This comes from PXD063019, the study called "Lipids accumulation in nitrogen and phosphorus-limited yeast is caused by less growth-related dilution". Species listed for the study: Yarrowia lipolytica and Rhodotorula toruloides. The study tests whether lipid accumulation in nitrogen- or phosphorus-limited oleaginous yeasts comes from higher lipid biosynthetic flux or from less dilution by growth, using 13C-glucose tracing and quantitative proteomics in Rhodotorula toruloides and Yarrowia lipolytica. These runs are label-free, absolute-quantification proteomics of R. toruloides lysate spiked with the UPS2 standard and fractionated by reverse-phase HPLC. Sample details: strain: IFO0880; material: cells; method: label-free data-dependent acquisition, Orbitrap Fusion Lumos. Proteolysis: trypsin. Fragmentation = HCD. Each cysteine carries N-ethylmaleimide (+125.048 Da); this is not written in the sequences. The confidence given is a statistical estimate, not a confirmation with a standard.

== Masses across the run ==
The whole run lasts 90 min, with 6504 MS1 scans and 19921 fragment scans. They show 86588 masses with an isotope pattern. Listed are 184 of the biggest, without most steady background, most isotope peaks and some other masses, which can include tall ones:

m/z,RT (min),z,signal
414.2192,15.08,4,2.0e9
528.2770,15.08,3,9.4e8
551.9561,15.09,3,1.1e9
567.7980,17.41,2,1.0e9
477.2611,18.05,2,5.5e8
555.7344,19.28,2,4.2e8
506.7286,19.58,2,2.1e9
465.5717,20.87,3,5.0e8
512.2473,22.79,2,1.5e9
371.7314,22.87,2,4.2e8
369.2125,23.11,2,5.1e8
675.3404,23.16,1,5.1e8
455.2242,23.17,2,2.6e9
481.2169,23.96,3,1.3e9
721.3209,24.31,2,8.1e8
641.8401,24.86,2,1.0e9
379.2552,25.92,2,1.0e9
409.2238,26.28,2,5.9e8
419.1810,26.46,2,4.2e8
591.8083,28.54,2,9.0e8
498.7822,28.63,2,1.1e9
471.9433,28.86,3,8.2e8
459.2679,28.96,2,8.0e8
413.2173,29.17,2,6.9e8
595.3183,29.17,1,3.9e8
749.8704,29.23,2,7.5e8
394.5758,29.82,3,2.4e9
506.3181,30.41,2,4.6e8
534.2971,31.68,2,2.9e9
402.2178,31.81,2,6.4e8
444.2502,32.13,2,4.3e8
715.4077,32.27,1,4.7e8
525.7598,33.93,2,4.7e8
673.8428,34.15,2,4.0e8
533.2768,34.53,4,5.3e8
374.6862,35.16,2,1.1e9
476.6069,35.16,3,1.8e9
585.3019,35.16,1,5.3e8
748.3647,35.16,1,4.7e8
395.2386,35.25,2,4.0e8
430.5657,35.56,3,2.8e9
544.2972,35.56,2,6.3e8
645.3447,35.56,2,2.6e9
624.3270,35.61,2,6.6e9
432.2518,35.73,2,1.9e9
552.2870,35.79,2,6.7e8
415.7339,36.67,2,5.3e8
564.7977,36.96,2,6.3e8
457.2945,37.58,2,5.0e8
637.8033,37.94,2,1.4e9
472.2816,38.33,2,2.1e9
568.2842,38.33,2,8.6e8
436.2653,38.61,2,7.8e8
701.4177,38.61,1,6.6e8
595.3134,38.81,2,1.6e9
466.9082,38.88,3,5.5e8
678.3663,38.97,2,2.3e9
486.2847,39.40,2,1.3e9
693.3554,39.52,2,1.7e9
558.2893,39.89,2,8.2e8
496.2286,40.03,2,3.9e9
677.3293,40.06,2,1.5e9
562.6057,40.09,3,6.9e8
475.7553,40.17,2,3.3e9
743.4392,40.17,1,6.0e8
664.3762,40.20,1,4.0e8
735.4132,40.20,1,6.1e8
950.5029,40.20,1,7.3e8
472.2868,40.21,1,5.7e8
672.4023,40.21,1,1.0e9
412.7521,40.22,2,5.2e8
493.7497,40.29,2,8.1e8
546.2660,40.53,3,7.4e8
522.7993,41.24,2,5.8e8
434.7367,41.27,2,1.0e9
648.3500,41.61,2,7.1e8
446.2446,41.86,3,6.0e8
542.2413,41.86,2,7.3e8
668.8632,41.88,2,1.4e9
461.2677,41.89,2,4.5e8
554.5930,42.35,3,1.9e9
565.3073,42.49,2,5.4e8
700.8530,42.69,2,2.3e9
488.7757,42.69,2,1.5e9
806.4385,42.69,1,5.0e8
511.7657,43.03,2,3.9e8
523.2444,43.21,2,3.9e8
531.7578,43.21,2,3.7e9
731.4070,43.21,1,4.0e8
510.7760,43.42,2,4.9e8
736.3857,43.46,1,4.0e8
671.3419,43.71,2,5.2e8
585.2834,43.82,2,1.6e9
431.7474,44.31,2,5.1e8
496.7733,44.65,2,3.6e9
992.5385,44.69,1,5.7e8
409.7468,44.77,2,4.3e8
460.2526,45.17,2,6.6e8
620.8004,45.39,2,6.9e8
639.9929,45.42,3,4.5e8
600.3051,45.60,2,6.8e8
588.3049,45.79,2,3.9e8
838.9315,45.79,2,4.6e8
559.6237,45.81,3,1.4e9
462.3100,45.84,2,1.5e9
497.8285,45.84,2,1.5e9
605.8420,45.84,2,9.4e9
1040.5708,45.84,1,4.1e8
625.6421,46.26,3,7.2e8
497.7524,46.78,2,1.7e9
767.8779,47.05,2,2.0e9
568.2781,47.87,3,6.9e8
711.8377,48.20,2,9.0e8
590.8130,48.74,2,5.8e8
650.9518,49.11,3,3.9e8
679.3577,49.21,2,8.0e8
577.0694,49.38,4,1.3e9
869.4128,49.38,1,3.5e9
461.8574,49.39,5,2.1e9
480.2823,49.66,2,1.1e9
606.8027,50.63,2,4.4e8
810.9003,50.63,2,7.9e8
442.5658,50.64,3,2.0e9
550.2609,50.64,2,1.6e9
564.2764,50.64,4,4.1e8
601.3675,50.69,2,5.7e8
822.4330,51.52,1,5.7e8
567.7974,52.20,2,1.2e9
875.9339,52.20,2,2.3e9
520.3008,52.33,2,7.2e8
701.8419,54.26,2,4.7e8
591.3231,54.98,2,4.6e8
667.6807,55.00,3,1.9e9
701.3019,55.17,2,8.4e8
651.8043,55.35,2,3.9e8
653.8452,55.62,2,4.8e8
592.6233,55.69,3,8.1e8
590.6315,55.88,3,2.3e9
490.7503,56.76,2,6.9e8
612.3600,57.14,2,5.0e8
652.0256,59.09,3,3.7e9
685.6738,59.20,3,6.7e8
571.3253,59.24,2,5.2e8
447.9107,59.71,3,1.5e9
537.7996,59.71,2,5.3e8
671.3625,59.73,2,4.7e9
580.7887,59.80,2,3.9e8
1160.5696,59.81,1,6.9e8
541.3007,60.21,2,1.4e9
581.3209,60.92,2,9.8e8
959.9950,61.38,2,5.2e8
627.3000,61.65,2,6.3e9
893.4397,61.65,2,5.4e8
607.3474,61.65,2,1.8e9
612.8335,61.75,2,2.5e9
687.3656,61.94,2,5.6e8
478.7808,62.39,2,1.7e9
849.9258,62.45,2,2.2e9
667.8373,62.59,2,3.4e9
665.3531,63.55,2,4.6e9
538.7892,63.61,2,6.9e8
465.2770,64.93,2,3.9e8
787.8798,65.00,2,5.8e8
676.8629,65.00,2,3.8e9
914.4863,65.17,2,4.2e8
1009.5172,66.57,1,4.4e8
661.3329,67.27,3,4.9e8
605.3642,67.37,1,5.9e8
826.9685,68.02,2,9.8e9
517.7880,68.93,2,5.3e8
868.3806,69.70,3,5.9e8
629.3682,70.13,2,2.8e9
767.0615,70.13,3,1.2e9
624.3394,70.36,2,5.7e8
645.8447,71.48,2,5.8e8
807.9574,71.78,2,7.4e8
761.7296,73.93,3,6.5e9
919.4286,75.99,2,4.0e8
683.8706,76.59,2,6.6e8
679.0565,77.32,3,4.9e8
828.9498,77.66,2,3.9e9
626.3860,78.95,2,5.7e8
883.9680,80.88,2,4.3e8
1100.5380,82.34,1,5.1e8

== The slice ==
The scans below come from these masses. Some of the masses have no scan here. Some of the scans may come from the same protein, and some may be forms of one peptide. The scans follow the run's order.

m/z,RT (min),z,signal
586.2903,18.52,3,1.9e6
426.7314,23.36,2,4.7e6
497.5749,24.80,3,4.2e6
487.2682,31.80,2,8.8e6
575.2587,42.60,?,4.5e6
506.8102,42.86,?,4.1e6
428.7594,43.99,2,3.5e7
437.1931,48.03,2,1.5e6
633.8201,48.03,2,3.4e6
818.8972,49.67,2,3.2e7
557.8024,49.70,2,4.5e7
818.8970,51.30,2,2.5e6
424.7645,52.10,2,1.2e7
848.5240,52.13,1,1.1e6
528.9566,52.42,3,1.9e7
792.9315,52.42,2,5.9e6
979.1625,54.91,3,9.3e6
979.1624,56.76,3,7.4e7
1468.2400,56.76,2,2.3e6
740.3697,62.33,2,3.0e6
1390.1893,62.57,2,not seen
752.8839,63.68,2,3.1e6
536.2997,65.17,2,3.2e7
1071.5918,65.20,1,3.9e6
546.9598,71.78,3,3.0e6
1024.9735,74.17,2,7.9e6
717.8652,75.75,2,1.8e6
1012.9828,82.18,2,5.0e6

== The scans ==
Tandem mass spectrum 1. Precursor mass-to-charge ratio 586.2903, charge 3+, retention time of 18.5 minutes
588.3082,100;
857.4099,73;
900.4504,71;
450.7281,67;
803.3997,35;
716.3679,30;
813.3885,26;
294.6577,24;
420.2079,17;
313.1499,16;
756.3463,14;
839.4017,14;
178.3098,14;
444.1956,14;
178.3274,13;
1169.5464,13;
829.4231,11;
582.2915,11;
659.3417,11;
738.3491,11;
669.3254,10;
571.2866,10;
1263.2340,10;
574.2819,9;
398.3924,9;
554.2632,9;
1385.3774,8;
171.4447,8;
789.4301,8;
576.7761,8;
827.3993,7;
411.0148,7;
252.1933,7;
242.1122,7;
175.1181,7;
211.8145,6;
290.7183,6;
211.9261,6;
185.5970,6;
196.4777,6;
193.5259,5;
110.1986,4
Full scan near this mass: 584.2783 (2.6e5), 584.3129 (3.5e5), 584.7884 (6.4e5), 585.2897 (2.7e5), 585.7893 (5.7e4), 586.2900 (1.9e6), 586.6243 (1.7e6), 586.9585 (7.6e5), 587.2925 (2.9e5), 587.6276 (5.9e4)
Matches:
1. VGRGPDSSTPSGAPATGSR [90%]
Protein: DASH complex subunit ASK1 (FGENESH: predicted gene_1.450, A0A0K3C4M6)
Annotation:
ion	m/z
y6	588.3082
b9	857.4099
y10	900.4504
y10(2+)	450.7281
y9	803.3997
y8	716.3679
y6(2+)	294.6577
b9-H2O(2+)	420.2079
internal PSGA	313.1499
b9-H2O	839.4017
b13	1169.5464
b6	582.2915
y7	659.3417
b8-H2O	738.3491
b7	669.3254
y6-NH3	571.2866
b13-NH3(2+)	576.7761
internal PSG	242.1122
y1	175.1181

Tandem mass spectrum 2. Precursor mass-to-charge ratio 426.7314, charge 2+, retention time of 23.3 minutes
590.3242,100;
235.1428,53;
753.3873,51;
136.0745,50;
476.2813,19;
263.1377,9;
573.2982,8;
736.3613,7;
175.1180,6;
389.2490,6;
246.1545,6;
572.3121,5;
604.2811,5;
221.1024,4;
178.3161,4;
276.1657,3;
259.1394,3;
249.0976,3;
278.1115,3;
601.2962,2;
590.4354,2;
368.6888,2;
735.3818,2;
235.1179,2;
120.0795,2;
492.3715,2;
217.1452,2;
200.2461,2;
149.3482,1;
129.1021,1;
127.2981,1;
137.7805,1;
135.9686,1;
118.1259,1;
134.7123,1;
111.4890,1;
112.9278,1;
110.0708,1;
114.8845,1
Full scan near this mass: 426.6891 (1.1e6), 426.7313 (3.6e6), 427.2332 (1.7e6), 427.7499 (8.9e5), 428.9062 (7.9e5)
Matches:
1. VYNSLTR [99%]
Protein: cysteine--tRNA ligase (RHTO0S_09e04852g, A0A061B3H2)
Annotation:
ion	m/z
y5	590.3242
a2	235.1428
y6	753.3873
Imm-Y	136.0745
y4	476.2813
b2	263.1377
y5-NH3	573.2982
y6-NH3	736.3613
y1	175.1180
y3	389.2490
y5-H2O	572.3121
y2	276.1657
y2-NH3	259.1394
internal YN	278.1115
y6-H2O	735.3818

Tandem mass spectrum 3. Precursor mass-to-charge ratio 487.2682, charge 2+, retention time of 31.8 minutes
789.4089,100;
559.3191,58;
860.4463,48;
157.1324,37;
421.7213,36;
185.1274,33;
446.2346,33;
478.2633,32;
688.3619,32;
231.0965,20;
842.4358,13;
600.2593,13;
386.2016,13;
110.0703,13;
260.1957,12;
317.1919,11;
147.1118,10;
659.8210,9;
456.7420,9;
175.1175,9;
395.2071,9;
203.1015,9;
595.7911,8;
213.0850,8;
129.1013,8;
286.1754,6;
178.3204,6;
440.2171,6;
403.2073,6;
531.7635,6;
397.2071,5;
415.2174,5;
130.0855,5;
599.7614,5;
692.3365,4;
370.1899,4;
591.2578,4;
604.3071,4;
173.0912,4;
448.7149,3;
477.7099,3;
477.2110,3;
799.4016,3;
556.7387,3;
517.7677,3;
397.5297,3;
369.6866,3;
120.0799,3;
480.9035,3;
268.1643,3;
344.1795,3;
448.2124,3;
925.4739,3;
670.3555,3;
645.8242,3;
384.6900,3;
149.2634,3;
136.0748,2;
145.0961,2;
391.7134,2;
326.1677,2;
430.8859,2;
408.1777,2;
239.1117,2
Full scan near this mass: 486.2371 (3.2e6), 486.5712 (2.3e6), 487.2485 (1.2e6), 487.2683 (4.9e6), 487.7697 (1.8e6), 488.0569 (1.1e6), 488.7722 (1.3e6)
Matches:
1. IATEIEAAR [99%]
Protein: Short/branched chain specific acyl-CoA dehydrogenase, mitochondrial (RHTO0S_08e00650g, A0A061B1K7)
Annotation:
ion	m/z
y7	789.4089
y5	559.3191
y8	860.4463
a2	157.1324
y8-H2O(2+)	421.7213
b2	185.1274
y4	446.2346
precursor-H2O(2+)	478.2633
y6	688.3619
internal TE	231.0965
y8-H2O	842.4358
y7-H2O(2+)	386.2016
y3	317.1919
y1	175.1175
y7(2+)	395.2071
internal TE-CO	203.1015
internal TE-H2O	213.0850
b3	286.1754
b4-H2O	397.2071
b4	415.2174
internal AT	173.0912
b3-H2O	268.1643
internal TEI	344.1795
y6-H2O	670.3555
internal AT-CO	145.0961
internal TEI-H2O	326.1677

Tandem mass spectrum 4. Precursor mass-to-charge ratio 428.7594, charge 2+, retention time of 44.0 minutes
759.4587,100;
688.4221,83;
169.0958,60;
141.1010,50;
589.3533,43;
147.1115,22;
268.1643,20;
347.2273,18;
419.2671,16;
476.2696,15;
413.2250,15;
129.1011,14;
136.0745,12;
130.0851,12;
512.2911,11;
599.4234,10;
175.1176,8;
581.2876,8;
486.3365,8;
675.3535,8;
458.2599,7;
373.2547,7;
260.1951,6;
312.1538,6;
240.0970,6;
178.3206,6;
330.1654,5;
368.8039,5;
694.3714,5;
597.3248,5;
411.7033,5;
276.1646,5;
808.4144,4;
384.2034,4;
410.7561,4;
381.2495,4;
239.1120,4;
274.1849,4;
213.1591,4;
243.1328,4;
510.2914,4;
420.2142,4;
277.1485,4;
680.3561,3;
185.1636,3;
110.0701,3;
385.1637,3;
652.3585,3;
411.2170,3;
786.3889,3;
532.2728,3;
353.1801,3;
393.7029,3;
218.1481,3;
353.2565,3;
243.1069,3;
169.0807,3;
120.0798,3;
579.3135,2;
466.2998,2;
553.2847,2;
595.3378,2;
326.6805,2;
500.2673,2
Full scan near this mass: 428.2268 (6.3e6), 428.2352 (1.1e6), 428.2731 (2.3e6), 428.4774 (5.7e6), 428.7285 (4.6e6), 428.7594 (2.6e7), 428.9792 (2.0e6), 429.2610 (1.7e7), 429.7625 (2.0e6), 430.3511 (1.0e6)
Matches:
1. PAVLESLK [90%]
Annotation:
ion	m/z
y7	759.4587
y6	688.4221
b2	169.0958
a2	141.1010
y5	589.3533
y1	147.1115
b3	268.1643
y3	347.2273
y4	476.2696
y1-H2O	129.1011
y1-NH3	130.0851
y4-H2O	458.2599
y2	260.1951
internal LES-H2O	312.1538
internal LES	330.1654
b6	597.3248
b4	381.2495
internal VL	213.1591
internal LE	243.1328
b5	510.2914
internal VL-CO	185.1636
b6-H2O	579.3135
Another precursor seems to contribute: VCRPVLNQYVHTR, charge 4, m/z 428.23; its peaks: y1 175.1176, y2 276.1646, y3 413.2250, y4 512.2911, b4 581.2876, y5 675.3535, b5 680.3561

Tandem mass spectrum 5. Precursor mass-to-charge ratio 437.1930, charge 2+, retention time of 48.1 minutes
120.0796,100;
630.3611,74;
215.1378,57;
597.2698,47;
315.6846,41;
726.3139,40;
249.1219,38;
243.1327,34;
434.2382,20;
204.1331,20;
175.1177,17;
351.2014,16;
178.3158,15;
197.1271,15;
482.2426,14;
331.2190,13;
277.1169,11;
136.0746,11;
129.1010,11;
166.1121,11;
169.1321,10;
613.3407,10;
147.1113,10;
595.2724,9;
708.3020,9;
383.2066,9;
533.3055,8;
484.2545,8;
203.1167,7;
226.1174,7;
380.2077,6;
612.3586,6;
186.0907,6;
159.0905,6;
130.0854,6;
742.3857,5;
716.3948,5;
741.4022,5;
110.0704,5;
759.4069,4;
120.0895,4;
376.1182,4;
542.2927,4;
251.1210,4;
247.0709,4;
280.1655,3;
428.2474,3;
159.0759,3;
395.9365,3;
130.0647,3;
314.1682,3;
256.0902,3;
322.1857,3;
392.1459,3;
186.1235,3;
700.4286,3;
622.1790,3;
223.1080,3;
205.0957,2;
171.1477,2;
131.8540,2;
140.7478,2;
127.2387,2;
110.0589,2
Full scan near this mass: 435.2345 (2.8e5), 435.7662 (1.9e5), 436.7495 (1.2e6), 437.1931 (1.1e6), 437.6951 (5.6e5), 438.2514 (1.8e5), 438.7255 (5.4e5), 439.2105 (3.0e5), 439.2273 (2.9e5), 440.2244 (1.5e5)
Matches:
1. FEDMFGK [98%]
Protein: DASH complex subunit ASK1 (FGENESH: predicted gene_1.450, A0A0K3C4M6)
Annotation:
ion	m/z
Imm-F	120.0796
y5	597.2698
y6	726.3139
a2	249.1219
y2	204.1331
y3	351.2014
y4	482.2426
b2	277.1169
y1-H2O	129.1010
y1	147.1113
y6-H2O	708.3020
y1-NH3	130.0854
internal EDM	376.1182
b3	392.1459
y2-H2O	186.1235

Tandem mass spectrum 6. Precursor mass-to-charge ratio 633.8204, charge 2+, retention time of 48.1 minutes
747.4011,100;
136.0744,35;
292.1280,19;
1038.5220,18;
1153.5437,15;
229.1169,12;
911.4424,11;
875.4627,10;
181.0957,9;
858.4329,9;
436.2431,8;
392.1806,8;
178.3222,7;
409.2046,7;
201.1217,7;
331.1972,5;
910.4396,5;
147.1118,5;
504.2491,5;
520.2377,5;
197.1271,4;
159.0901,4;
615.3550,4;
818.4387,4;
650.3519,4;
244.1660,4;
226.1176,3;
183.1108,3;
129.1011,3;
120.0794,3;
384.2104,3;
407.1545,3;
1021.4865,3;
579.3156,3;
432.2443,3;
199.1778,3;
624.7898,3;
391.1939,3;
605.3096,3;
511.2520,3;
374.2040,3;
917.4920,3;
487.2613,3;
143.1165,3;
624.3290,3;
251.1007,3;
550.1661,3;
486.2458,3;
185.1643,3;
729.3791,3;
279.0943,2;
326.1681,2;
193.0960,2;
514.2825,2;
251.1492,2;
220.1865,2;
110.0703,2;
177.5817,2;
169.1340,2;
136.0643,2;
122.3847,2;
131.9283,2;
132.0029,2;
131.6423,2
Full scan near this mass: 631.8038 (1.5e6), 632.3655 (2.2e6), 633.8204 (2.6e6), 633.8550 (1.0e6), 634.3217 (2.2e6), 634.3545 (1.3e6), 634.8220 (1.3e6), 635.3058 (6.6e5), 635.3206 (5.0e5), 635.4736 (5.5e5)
Matches:
1. IDYQPAFTSPK [99%]
Protein: Uncharacterized protein (FGENESH: predicted gene_8.354, A0A0K3CI42)
Annotation:
ion	m/z
y7	747.4011
Imm-Y	136.0744
internal YQ	292.1280
y9	1038.5220
y10	1153.5437
b2	229.1169
y8	875.4627
y8-NH3	858.4329
b3	392.1806
a2	201.1217
y3	331.1972
y1	147.1118
b4	520.2377
y6	650.3519
y2	244.1660
internal QP	226.1176
y1-H2O	129.1011
Imm-F	120.0794
internal DYQ	407.1545
y9-NH3	1021.4865
y5	579.3156
y4	432.2443
y9-NH3(2+)	511.2520
y7(2+)	374.2040
internal DY-CO	251.1007
y7-H2O	729.3791
internal DY	279.0943

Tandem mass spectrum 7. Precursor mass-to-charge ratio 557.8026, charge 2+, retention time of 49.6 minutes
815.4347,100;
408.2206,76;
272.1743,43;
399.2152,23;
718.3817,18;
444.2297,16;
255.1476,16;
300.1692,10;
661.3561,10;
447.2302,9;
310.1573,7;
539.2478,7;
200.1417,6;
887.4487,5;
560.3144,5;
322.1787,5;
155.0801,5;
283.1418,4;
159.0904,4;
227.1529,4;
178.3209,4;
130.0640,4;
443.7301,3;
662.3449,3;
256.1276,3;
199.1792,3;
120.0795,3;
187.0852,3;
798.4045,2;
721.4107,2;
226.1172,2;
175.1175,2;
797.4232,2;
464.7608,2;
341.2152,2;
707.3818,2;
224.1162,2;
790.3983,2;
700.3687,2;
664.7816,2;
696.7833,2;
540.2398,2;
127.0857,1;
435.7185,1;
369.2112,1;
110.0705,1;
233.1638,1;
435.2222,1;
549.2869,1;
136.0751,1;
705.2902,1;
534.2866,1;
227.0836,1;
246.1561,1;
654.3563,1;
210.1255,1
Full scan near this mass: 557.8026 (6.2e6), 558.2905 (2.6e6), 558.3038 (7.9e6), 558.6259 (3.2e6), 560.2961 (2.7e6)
Matches:
1. WLPGTISNAR [99%]
Protein: Small subunit ribosomal protein S2 (Rt10032_c01g0186, A0A511K751)
Annotation:
ion	m/z
y8	815.4347
y8(2+)	408.2206
a2	272.1743
y8-H2O(2+)	399.2152
y7	718.3817
b2	300.1692
y6	661.3561
y4	447.2302
y5	560.3144
y6-H2O(2+)	322.1787
internal PG	155.0801
Imm-W	159.0904
internal PGT	256.1276
y8-NH3	798.4045
y1	175.1175
y8-H2O	797.4232
y9(2+)	464.7608
y7-H2O	700.3687
internal PG-CO	127.0857
internal LPGT	369.2112
precursor-NH3(2+)	549.2869
y2	246.1561

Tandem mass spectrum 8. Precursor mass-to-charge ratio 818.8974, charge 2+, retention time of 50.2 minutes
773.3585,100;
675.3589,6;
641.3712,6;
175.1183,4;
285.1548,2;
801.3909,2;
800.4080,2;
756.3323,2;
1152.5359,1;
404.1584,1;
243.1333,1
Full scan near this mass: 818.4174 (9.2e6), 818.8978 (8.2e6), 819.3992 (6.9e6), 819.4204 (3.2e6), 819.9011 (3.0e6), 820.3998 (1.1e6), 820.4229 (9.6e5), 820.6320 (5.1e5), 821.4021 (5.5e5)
Matches:
1. ELLEDGEGSLTSTTGK [60%]
Protein: cysteine--tRNA ligase (RHTO0S_09e04852g, A0A061B3H2), if the peptide is right
Annotation:
ion	m/z
y12	1152.5359
b2	243.1333

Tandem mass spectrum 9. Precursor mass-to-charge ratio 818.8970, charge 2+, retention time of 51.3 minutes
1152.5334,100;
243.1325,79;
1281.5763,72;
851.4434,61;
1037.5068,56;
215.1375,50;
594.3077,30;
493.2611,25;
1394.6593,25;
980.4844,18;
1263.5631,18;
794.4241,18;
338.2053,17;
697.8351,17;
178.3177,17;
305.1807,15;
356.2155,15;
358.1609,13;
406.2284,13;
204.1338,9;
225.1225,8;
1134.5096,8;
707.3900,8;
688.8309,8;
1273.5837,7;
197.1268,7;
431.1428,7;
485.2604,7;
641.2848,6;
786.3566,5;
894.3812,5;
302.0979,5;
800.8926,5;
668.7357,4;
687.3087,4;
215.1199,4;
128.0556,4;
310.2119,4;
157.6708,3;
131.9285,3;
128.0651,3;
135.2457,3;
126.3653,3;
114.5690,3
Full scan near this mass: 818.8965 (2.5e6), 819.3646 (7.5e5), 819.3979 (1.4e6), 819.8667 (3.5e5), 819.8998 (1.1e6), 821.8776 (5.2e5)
Matches:
1. ELLEDGEGSLTSTTGK [99%]
Protein: cysteine--tRNA ligase (RHTO0S_09e04852g, A0A061B3H2)
Annotation:
ion	m/z
y12	1152.5334
b2	243.1325
y13	1281.5763
y9	851.4434
y11	1037.5068
a2	215.1375
y6	594.3077
y5	493.2611
y14	1394.6593
y10	980.4844
y13-H2O	1263.5631
y8	794.4241
b3-H2O	338.2053
y14(2+)	697.8351
y3	305.1807
b3	356.2155
internal LED	358.1609
y4	406.2284
y2	204.1338
b2-H2O	225.1225
y7	707.3900
y14-H2O(2+)	688.8309
internal EDGE	431.1428
b4	485.2604
y13(2+)	641.2848
b7	786.3566
internal EDG	302.0979

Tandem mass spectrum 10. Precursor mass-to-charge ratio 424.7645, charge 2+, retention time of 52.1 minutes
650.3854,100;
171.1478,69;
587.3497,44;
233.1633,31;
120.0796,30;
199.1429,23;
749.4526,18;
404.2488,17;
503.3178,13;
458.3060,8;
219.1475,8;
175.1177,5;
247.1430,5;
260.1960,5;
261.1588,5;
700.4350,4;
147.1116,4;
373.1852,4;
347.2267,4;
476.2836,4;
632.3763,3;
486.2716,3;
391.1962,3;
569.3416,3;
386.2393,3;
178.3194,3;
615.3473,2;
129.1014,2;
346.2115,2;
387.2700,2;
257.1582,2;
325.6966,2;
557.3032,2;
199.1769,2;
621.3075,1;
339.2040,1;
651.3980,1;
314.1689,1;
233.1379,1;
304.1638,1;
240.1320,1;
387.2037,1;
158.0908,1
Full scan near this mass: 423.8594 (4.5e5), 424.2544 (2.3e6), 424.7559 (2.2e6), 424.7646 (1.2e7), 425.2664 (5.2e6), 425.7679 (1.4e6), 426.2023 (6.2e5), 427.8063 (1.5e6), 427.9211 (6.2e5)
Matches:
1. VVFVGSLK [99%]
Protein: Small subunit ribosomal protein S2 (Rt10032_c01g0186, A0A511K751)
Annotation:
ion	m/z
y6	650.3854
a2	171.1478
Imm-F	120.0796
b2	199.1429
y7	749.4526
y4	404.2488
y5	503.3178
internal VF-CO	219.1475
internal VF	247.1430
y2	260.1960
y1	147.1116
y3	347.2267
y6-H2O	632.3763
internal FVGS	391.1962
y4-H2O	386.2393
y1-H2O	129.1014
b3	346.2115
y6(2+)	325.6966
internal FVG	304.1638

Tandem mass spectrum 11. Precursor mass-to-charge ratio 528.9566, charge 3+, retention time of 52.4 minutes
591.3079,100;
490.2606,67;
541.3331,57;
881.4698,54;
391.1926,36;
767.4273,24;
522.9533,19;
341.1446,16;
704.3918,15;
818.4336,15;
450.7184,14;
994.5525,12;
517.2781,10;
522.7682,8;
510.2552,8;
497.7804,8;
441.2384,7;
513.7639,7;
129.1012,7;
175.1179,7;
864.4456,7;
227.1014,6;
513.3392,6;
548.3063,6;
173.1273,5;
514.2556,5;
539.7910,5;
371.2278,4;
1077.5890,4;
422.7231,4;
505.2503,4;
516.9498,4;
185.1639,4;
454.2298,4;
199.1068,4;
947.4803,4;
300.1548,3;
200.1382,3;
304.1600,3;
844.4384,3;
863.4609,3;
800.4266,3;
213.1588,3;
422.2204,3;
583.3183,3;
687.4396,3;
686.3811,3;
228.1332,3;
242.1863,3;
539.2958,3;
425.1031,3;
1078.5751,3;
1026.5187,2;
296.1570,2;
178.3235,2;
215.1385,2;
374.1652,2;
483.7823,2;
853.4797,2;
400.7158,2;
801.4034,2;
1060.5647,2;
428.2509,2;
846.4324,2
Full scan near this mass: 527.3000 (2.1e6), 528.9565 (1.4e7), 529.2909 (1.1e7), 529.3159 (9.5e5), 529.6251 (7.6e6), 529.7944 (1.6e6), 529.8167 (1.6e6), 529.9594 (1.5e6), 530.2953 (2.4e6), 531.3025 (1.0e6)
Matches:
1. KLEGLPENLTVSER [99%]
Protein: branched-chain-amino-acid transaminase (AAT19DRAFT_14610, A0A2T0A8C0)
Annotation:
ion	m/z
y5	591.3079
y4	490.2606
b5	541.3331
b8	881.4698
y3	391.1926
b7	767.4273
precursor-H2O(3+)	522.9533
internal PEN	341.1446
y6	704.3918
y7	818.4336
b9	994.5525
y9(2+)	522.7682
b9(2+)	497.7804
b8(2+)	441.2384
y9-H2O(2+)	513.7639
y1	175.1179
b8-NH3	864.4456
internal PE	227.1014
a5	513.3392
b10(2+)	548.3063
y9-NH3(2+)	514.2556
b10-NH3(2+)	539.7910
b3	371.2278
b10-H2O	1077.5890
internal LPEN	454.2298
internal PE-CO	199.1068
y8	947.4803
internal LEG	300.1548
internal NL-CO	200.1382
y2	304.1600
b8-H2O	863.4609
y7-H2O	800.4266
y6-H2O	686.3811
internal NL	228.1332
b2	242.1863
b10-H2O(2+)	539.2958
b10-NH3	1078.5751
y9-H2O	1026.5187
y5(2+)	296.1570
internal LT	215.1385
y3-NH3	374.1652
a8	853.4797
y7-H2O(2+)	400.7158
y7-NH3	801.4034
b4	428.2509

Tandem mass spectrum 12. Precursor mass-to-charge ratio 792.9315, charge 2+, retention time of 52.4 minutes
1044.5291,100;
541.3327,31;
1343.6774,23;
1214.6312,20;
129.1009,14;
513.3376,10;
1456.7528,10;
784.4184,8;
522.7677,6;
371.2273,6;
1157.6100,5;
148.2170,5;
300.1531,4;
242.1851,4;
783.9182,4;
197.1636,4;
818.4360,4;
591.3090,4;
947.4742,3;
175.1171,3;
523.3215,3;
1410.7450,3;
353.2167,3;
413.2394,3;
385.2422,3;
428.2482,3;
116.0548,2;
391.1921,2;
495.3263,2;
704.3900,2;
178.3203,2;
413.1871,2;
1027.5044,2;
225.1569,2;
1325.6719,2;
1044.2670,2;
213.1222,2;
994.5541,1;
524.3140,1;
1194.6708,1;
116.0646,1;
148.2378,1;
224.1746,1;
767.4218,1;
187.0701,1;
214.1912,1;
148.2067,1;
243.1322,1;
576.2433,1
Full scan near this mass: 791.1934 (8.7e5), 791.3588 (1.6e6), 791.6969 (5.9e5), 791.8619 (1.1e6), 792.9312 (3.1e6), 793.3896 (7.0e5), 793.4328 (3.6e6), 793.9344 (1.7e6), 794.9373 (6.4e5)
The same neutral mass as scan 11, in a different charge state and at about the same time. Shared peaks include scan 11's b9, y1, y3, y5, y6, y7, y8 and y9(2+).
Matches:
1. KLEGLPENLTVSER [99%]
Protein: branched-chain-amino-acid transaminase (AAT19DRAFT_14610, A0A2T0A8C0)
Annotation:
ion	m/z
y9	1044.5291
b5	541.3327
y12	1343.6774
y11	1214.6312
a5	513.3376
y13	1456.7528
precursor-NH3(2+)	784.4184
y9(2+)	522.7677
b3	371.2273
y10	1157.6100
internal LEG	300.1531
b2	242.1851
precursor-H2O(2+)	783.9182
y7	818.4360
y5	591.3090
y8	947.4742
y1	175.1171
b5-H2O	523.3215
b13	1410.7450
b3-H2O	353.2167
internal LEGL	413.2394
b4	428.2482
y3	391.1921
y6	704.3900
y9-NH3	1027.5044
b2-NH3	225.1569
y12-H2O	1325.6719
b9	994.5541
b11	1194.6708
b2-H2O	224.1746
b7	767.4218
internal EG	187.0701
a2	214.1912
internal LE	243.1322

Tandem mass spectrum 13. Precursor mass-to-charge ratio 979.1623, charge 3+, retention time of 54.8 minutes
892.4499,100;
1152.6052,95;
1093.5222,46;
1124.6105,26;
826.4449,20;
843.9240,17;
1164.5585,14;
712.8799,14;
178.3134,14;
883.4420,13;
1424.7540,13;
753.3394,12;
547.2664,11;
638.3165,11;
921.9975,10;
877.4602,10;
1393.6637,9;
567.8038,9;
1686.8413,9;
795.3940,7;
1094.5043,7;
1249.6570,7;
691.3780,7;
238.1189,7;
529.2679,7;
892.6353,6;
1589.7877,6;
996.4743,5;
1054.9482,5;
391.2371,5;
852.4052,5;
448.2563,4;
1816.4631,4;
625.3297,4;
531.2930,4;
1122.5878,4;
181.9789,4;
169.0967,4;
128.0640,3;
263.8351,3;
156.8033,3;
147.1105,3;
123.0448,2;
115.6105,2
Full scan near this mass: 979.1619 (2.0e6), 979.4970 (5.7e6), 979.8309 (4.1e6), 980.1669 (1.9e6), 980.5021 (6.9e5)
Matches:
1. RSPSTPVTPASAPPPVGTAAPGSVDGFTGEK [90%]
Protein: branched-chain-amino-acid transaminase (AAT19DRAFT_14610, A0A2T0A8C0)
Annotation:
ion	m/z
y19(2+)	892.4499
b12	1152.6052
y11	1093.5222
a12	1124.6105
b8	826.4449
y18(2+)	843.9240
y12	1164.5585
y19-H2O(2+)	883.4420
y7	753.3394
y11(2+)	547.2664
y6	638.3165
b20(2+)	921.9975
b19-H2O(2+)	877.4602
y15	1393.6637
b12-H2O(2+)	567.8038
y18	1686.8413
y17(2+)	795.3940
b13	1249.6570
y17	1589.7877
y10	996.4743
internal PPPV	391.2371
y8	852.4052
internal PPPVG	448.2563
b13(2+)	625.3297
internal PA	169.0967

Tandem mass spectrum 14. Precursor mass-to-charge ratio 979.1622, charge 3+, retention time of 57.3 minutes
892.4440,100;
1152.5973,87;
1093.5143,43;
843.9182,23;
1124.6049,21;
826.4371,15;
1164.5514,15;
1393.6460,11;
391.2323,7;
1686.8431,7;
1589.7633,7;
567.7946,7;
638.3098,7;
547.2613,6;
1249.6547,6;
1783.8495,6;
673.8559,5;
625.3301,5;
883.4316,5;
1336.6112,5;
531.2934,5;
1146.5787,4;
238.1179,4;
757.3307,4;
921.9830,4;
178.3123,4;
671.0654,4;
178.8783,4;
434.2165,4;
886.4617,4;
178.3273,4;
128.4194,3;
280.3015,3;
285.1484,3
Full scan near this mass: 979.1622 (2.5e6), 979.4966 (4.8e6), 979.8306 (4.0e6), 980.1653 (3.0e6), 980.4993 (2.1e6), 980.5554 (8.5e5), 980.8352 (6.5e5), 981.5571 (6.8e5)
The same precursor as scan 13, but 2 min later. Recurring here: scan 13's y11, y11(2+), y12, y15, y17, y18, y18(2+) and y19(2+).
Matches:
1. RSPSTPVTPASAPPPVGTAAPGSVDGFTGEK [90%]
Protein: branched-chain-amino-acid transaminase (AAT19DRAFT_14610, A0A2T0A8C0)
Annotation:
ion	m/z
y19(2+)	892.4440
b12	1152.5973
y11	1093.5143
y18(2+)	843.9182
a12	1124.6049
b8	826.4371
y12	1164.5514
y15	1393.6460
internal PPPV	391.2323
y18	1686.8431
y17	1589.7633
b12-H2O(2+)	567.7946
y6	638.3098
y11(2+)	547.2613
b13	1249.6547
b14(2+)	673.8559
b13(2+)	625.3301
y19-H2O(2+)	883.4316
y14	1336.6112
y25-H2O(2+)	1146.5787
b20(2+)	921.9830
y4	434.2165
b19(2+)	886.4617

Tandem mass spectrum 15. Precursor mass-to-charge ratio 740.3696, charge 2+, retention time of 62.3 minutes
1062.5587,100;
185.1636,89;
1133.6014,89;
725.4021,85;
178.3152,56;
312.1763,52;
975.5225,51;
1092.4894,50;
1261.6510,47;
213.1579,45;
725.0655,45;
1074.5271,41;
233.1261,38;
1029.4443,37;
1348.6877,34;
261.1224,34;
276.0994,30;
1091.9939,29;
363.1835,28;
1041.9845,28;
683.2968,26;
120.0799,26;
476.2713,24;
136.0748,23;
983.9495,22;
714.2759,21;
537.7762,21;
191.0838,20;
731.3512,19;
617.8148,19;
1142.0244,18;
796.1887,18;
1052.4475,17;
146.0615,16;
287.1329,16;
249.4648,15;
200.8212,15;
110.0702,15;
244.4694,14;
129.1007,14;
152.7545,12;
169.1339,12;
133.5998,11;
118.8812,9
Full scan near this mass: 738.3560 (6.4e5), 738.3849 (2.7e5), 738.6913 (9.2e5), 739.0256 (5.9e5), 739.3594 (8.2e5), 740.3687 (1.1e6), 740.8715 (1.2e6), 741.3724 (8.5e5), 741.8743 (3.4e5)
Matches:
1. MSGAASSDILALTDK [99%]
Protein: cysteine--tRNA ligase (RHTO0S_09e04852g, A0A061B3H2)
Annotation:
ion	m/z
y10	1062.5587
y11	1133.6014
y9	975.5225
y13	1261.6510
y14	1348.6877
b3	276.0994
y3	363.1835
y4	476.2713
a2	191.0838
precursor-H2O(2+)	731.3512
internal SGAA	287.1329
y1-H2O	129.1007

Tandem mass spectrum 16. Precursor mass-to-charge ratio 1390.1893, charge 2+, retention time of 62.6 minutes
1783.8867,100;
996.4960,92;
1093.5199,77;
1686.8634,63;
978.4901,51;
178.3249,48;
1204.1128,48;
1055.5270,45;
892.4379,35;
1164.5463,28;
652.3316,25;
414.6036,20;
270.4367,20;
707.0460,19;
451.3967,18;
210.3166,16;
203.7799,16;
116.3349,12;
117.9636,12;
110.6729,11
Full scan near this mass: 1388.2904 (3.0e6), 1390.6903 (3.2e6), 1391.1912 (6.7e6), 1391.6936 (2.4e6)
Against scan 14, this peptide measures about 156.10 Da lighter. Recurring here: that scan's y11, y12 and y19(2+). Shifted by that mass: scan 14's b12 to 996.4960 (b11 here).
Matches:
1. SPSTPVTPASAPPPVGTAAPGSVDGFTGEK [60%]
Protein: branched-chain-amino-acid transaminase (AAT19DRAFT_14610, A0A2T0A8C0), if the peptide is right
Annotation:
ion	m/z
y19	1783.8867
b11	996.4960
y11	1093.5199
b19	1686.8634
b11-H2O	978.4901
y26(2+)	1204.1128
y23(2+)	1055.5270
y19(2+)	892.4379
y12	1164.5463
b7-H2O	652.3316

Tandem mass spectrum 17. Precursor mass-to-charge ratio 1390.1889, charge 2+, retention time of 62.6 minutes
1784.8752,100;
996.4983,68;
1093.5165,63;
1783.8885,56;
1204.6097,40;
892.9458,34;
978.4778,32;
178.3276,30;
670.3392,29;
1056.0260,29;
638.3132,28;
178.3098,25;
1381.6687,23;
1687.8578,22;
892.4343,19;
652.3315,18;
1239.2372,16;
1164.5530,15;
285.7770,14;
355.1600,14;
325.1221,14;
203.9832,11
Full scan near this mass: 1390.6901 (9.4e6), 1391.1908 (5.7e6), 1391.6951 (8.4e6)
Relative to scan 14, this peptide measures about 156.10 Da lighter. Recurring here: scan 14's y6, y11 and y12. Shifted by that mass: scan 14's b8 to 670.3392 (b7 here), b12 to 996.4983 (b11 here).
Matches:
1. SPSTPVTPASAPPPVGTAAPGSVDGFTGEK [60%]
Protein: branched-chain-amino-acid transaminase (AAT19DRAFT_14610, A0A2T0A8C0), if the peptide is right
Annotation:
ion	m/z
b11	996.4983
y11	1093.5165
b11-H2O	978.4778
b7	670.3392
y6	638.3132
precursor-NH3(2+)	1381.6687
b7-H2O	652.3315
y12	1164.5530
b4-H2O	355.1600

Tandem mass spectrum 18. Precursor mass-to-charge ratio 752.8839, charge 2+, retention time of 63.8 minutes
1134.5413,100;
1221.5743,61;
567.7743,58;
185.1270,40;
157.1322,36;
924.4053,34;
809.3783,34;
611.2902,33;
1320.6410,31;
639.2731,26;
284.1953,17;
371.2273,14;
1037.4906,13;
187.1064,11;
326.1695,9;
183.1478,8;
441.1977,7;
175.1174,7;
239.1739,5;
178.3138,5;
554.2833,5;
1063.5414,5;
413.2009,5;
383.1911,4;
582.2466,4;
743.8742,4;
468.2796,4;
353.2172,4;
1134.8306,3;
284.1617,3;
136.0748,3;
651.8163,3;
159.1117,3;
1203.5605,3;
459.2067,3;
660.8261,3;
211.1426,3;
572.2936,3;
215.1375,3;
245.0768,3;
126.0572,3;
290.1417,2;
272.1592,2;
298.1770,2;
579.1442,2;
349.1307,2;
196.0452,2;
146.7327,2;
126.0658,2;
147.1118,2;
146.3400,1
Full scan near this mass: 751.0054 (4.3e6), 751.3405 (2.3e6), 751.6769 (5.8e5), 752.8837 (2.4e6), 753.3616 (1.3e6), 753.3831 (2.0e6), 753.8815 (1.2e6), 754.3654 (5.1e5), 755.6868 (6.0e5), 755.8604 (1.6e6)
Matches:
1. AIVSPIDGIGYEDR [99%]
Protein: branched-chain-amino-acid transaminase (AAT19DRAFT_14610, A0A2T0A8C0)
Annotation:
ion	m/z
y10	1134.5413
y11	1221.5743
y10(2+)	567.7743
b2	185.1270
a2	157.1322
y8	924.4053
y7	809.3783
y11(2+)	611.2902
y12	1320.6410
y5	639.2731
b3	284.1953
b4	371.2273
y9	1037.4906
internal VS	187.1064
internal PID	326.1695
internal PI-CO	183.1478
y1	175.1174
internal SPID	413.2009
internal PIDG	383.1911
y4	582.2466
precursor-H2O(2+)	743.8742
b5	468.2796
b4-H2O	353.2172
internal VSP	284.1617
Imm-Y	136.0748
y12-H2O(2+)	651.8163
internal VS-CO	159.1117
y11-H2O	1203.5605
y12(2+)	660.8261
internal PI	211.1426
internal ED	245.0768
y2	290.1417
internal SPI	298.1770

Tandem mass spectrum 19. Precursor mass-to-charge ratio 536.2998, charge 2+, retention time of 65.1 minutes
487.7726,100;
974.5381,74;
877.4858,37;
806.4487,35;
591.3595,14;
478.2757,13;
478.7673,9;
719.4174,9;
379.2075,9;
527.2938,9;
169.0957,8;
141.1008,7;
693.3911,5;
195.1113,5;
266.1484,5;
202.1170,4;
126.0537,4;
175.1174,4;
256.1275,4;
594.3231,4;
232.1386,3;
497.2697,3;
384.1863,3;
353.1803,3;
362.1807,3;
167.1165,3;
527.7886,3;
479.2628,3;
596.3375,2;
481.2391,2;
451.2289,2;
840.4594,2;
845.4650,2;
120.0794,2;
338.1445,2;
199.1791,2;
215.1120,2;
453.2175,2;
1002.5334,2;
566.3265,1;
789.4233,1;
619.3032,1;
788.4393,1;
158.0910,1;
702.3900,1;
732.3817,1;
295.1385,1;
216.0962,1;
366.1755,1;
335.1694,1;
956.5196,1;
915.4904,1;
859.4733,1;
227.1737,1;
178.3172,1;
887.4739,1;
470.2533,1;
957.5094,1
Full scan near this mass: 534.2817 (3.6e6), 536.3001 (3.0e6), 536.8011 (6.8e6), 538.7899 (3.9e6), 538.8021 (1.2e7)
Matches:
1. PPASQLVFGR [99%]
Protein: branched-chain-amino-acid transaminase (AAT19DRAFT_14610, A0A2T0A8C0)
Annotation:
ion	m/z
y9(2+)	487.7726
y9	974.5381
y8	877.4858
y7	806.4487
y5	591.3595
y4	478.2757
y9-H2O(2+)	478.7673
y6	719.4174
y3	379.2075
precursor-H2O(2+)	527.2938
internal PA	169.0957
internal PA-CO	141.1008
b7	693.3911
b2	195.1113
b3	266.1484
y1	175.1174
internal PAS	256.1275
b6	594.3231
y2	232.1386
internal PASQL	497.2697
internal PASQ	384.1863
b4	353.1803
y3-NH3	362.1807
a2	167.1165
precursor-NH3(2+)	527.7886
y9-NH3(2+)	479.2628
internal PASQLV	596.3375
b5	481.2391
b8	840.4594
Imm-F	120.0794
y2-NH3	215.1120
a6	566.3265
y7-NH3	789.4233
y7-H2O	788.4393
y1-NH3	158.0910
y6-NH3	702.3900
internal SQ	216.0962
b4-H2O	335.1694
y9-H2O	956.5196
y8-H2O	859.4733
y9-NH3	957.5094

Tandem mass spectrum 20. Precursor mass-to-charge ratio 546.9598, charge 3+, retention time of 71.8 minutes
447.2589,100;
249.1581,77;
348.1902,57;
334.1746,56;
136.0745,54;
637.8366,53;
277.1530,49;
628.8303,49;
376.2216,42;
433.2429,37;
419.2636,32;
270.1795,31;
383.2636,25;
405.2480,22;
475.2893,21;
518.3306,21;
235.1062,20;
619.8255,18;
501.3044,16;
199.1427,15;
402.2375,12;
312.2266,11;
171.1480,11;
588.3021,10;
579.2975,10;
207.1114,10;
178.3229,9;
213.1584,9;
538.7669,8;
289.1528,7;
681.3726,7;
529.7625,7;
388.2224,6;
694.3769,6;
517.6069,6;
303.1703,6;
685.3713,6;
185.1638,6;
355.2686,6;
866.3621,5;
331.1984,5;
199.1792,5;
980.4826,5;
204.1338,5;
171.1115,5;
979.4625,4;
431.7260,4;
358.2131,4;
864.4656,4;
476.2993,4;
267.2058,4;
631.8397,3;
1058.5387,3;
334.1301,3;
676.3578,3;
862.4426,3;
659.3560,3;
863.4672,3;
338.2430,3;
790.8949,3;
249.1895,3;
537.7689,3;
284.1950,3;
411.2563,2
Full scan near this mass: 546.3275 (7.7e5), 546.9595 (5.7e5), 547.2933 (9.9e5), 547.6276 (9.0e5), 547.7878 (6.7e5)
Matches: unassigned

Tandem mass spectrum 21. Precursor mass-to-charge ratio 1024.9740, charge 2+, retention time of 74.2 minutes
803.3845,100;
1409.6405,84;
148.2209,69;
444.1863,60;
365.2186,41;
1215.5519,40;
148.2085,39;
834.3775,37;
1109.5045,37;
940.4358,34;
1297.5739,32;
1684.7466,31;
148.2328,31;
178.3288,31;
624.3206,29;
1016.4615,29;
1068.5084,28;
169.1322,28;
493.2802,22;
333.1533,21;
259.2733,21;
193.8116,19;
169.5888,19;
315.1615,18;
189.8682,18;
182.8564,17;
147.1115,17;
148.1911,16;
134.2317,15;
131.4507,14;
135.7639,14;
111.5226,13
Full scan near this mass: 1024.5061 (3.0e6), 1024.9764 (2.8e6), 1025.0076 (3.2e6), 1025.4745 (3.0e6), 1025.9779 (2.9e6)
Matches:
1. [Gln->pyro-Glu]-QFGQPVGHFQGMQMQFAK [99%]
Protein: Short/branched chain specific acyl-CoA dehydrogenase, mitochondrial (RHTO0S_08e00650g, A0A061B1K7)
Annotation:
ion	m/z
y14(2+)	803.3845
y12	1409.6405
b4	444.1863
y3	365.2186
y10	1215.5519
b8	834.3775
b10	1109.5045
y8	940.4358
b12	1297.5739
b15	1684.7466
y5	624.3206
precursor-NH3(2+)	1016.4615
y9	1068.5084
y4	493.2802
internal FGQ	333.1533
y1	147.1115

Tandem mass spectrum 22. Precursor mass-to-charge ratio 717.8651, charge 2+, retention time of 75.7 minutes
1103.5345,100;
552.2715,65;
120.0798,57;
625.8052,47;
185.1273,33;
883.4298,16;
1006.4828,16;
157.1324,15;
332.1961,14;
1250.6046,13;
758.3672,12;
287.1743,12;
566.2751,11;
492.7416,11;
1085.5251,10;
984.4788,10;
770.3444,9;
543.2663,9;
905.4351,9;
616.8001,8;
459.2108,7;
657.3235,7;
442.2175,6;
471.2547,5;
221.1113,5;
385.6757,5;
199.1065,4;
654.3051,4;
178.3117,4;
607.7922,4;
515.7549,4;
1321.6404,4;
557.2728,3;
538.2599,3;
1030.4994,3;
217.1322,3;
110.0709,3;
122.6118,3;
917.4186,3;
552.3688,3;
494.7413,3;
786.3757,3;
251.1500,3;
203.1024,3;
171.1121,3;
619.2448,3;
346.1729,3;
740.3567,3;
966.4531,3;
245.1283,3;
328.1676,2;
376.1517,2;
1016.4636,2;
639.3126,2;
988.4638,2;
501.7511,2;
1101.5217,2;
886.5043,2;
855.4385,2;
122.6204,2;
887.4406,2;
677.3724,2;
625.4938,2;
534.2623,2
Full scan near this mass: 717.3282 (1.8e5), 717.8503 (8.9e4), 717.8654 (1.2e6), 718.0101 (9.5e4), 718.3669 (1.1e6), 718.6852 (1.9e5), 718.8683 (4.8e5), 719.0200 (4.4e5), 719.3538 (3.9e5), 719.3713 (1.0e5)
Matches:
1. LAFPTFTGEHLTT [99%]
Protein: branched-chain-amino-acid transaminase (AAT19DRAFT_14610, A0A2T0A8C0)
Annotation:
ion	m/z
y10	1103.5345
y10(2+)	552.2715
Imm-F	120.0798
y11(2+)	625.8052
b2	185.1273
y9	1006.4828
a2	157.1324
b3	332.1961
y11	1250.6046
y7	758.3672
y10-H2O	1085.5251
y10-H2O(2+)	543.2663
y8	905.4351
y11-H2O(2+)	616.8001
y6	657.3235
y4	471.2547
y2	221.1113
internal PT	199.1065
y12	1321.6404
internal FP-CO	217.1322
Imm-H	110.0709
y9-H2O(2+)	494.7413
internal HL	251.1500
y2-H2O	203.1024
internal PT-CO	171.1121
internal FPT	346.1729
y7-H2O	740.3567
internal FP	245.1283
internal FPT-H2O	328.1676
y6-H2O	639.3126
y9-H2O	988.4638

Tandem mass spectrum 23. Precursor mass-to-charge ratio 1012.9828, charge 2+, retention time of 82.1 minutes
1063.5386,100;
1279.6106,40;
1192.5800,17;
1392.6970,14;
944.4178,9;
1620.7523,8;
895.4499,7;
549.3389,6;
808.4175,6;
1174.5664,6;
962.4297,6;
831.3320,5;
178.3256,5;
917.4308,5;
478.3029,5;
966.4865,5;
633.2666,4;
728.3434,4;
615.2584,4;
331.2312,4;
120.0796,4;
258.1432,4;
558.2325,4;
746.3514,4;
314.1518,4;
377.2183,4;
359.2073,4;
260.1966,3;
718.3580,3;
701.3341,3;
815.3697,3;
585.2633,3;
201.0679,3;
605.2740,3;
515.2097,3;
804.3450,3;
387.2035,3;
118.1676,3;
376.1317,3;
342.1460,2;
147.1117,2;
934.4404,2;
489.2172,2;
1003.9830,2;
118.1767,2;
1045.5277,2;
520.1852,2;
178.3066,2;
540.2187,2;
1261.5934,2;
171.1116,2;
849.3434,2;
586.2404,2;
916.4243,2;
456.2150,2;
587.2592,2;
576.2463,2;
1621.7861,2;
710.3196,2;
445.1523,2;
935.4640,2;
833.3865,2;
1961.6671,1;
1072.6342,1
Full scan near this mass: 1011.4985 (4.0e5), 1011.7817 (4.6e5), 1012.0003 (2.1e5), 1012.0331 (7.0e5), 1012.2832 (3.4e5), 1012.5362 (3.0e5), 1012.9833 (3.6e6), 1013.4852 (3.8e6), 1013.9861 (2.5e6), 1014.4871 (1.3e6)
Matches:
1. LGSFCLSEPASGSDAFALK [99%]
Protein: Short/branched chain specific acyl-CoA dehydrogenase, mitochondrial (RHTO0S_08e00650g, A0A061B1K7)
Annotation:
ion	m/z
y11	1063.5386
y13	1279.6106
y12	1192.5800
y14	1392.6970
b8-H2O	944.4178
y15	1620.7523
y9	895.4499
y5	549.3389
y8	808.4175
y12-H2O	1174.5664
b8	962.4297
y4	478.3029
y10	966.4865
b5	633.2666
b6-H2O	728.3434
b5-H2O	615.2584
y3	331.2312
Imm-F	120.0796
b3	258.1432
b6	746.3514
internal CL-CO	314.1518
y2	260.1966
a6	718.3580
b7-H2O	815.3697
a5	605.2740
internal PASGSD	515.2097
b4-H2O	387.2035
internal FC	376.1317
internal CL	342.1460
y1	147.1117
internal FCL	489.2172
precursor-H2O(2+)	1003.9830
y11-H2O	1045.5277
internal GSFC	520.1852
y13-H2O	1261.5934
b2	171.1116
internal SFCL	576.2463
b7	833.3865

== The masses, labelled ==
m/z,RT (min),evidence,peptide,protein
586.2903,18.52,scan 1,VGRGPDSSTPSGAPATGSR,DASH complex subunit ASK1 (A0A0K3C4M6)
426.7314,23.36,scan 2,VYNSLTR,cysteine--tRNA ligase (A0A061B3H2)
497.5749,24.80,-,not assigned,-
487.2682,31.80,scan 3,IATEIEAAR,"Short/branched chain specific acyl-CoA dehydrogenase, mitochondrial (A0A061B1K7)"
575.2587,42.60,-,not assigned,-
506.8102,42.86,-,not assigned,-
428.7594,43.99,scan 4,PAVLESLK,-
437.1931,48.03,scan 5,FEDMFGK,DASH complex subunit ASK1 (A0A0K3C4M6)
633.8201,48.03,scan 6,IDYQPAFTSPK,Uncharacterized protein (A0A0K3CI42)
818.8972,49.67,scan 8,ELLEDGEGSLTSTTGK (uncertain),"cysteine--tRNA ligase (A0A061B3H2), if the peptide is right"
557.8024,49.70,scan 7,WLPGTISNAR,Small subunit ribosomal protein S2 (A0A511K751)
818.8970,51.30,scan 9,ELLEDGEGSLTSTTGK,cysteine--tRNA ligase (A0A061B3H2)
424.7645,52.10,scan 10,VVFVGSLK,Small subunit ribosomal protein S2 (A0A511K751)
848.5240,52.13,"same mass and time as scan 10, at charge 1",VVFVGSLK,Small subunit ribosomal protein S2 (A0A511K751)
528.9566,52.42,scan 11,KLEGLPENLTVSER,branched-chain-amino-acid transaminase (A0A2T0A8C0)
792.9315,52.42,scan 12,KLEGLPENLTVSER,branched-chain-amino-acid transaminase (A0A2T0A8C0)
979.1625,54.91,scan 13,RSPSTPVTPASAPPPVGTAAPGSVDGFTGEK,branched-chain-amino-acid transaminase (A0A2T0A8C0)
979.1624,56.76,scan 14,RSPSTPVTPASAPPPVGTAAPGSVDGFTGEK,branched-chain-amino-acid transaminase (A0A2T0A8C0)
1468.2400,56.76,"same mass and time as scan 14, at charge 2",RSPSTPVTPASAPPPVGTAAPGSVDGFTGEK,branched-chain-amino-acid transaminase (A0A2T0A8C0)
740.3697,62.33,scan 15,MSGAASSDILALTDK,cysteine--tRNA ligase (A0A061B3H2)
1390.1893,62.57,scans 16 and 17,SPSTPVTPASAPPPVGTAAPGSVDGFTGEK (uncertain),"branched-chain-amino-acid transaminase (A0A2T0A8C0), if the peptide is right"
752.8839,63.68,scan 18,AIVSPIDGIGYEDR,branched-chain-amino-acid transaminase (A0A2T0A8C0)
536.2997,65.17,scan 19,PPASQLVFGR,branched-chain-amino-acid transaminase (A0A2T0A8C0)
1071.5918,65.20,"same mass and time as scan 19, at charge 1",PPASQLVFGR,branched-chain-amino-acid transaminase (A0A2T0A8C0)
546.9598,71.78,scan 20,not assigned,-
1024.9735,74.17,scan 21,[Gln->pyro-Glu]-QFGQPVGHFQGMQMQFAK,"Short/branched chain specific acyl-CoA dehydrogenase, mitochondrial (A0A061B1K7)"
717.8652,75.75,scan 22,LAFPTFTGEHLTT,branched-chain-amino-acid transaminase (A0A2T0A8C0)
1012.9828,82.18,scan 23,LGSFCLSEPASGSDAFALK,"Short/branched chain specific acyl-CoA dehydrogenase, mitochondrial (A0A061B1K7)"

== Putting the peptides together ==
- Scans 1 and 5: 2 peptides of DASH complex subunit ASK1 (FGENESH: predicted gene_1.450, A0A0K3C4M6). These scans cover residues 283-301 and 424-430 of its 691 residues.
- Scans 2, 9 and 15: 3 peptides of cysteine--tRNA ligase (RHTO0S_09e04852g, A0A061B3H2). These scans cover residues 83-89, 393-408 and 707-721 of its 852 residues. Scan 8 may belong here too.
- Scans 3, 21 and 23: 3 peptides of Short/branched chain specific acyl-CoA dehydrogenase, mitochondrial (RHTO0S_08e00650g, A0A061B1K7). These scans cover residues 157-175 and 308-334 of its 420 residues.
- Scans 7 and 10: 2 peptides of Small subunit ribosomal protein S2 (Rt10032_c01g0186, A0A511K751). These scans cover residues 169-176 and 199-208 of its 748 residues.
- Scans 11, 12, 13, 14, 18, 19 and 22: 5 peptides of branched-chain-amino-acid transaminase (AAT19DRAFT_14610, A0A2T0A8C0). These scans cover residues 34-64, 88-97, 173-185, 355-368 and 394-407 of its 447 residues. Scans 16 and 17 may belong here too.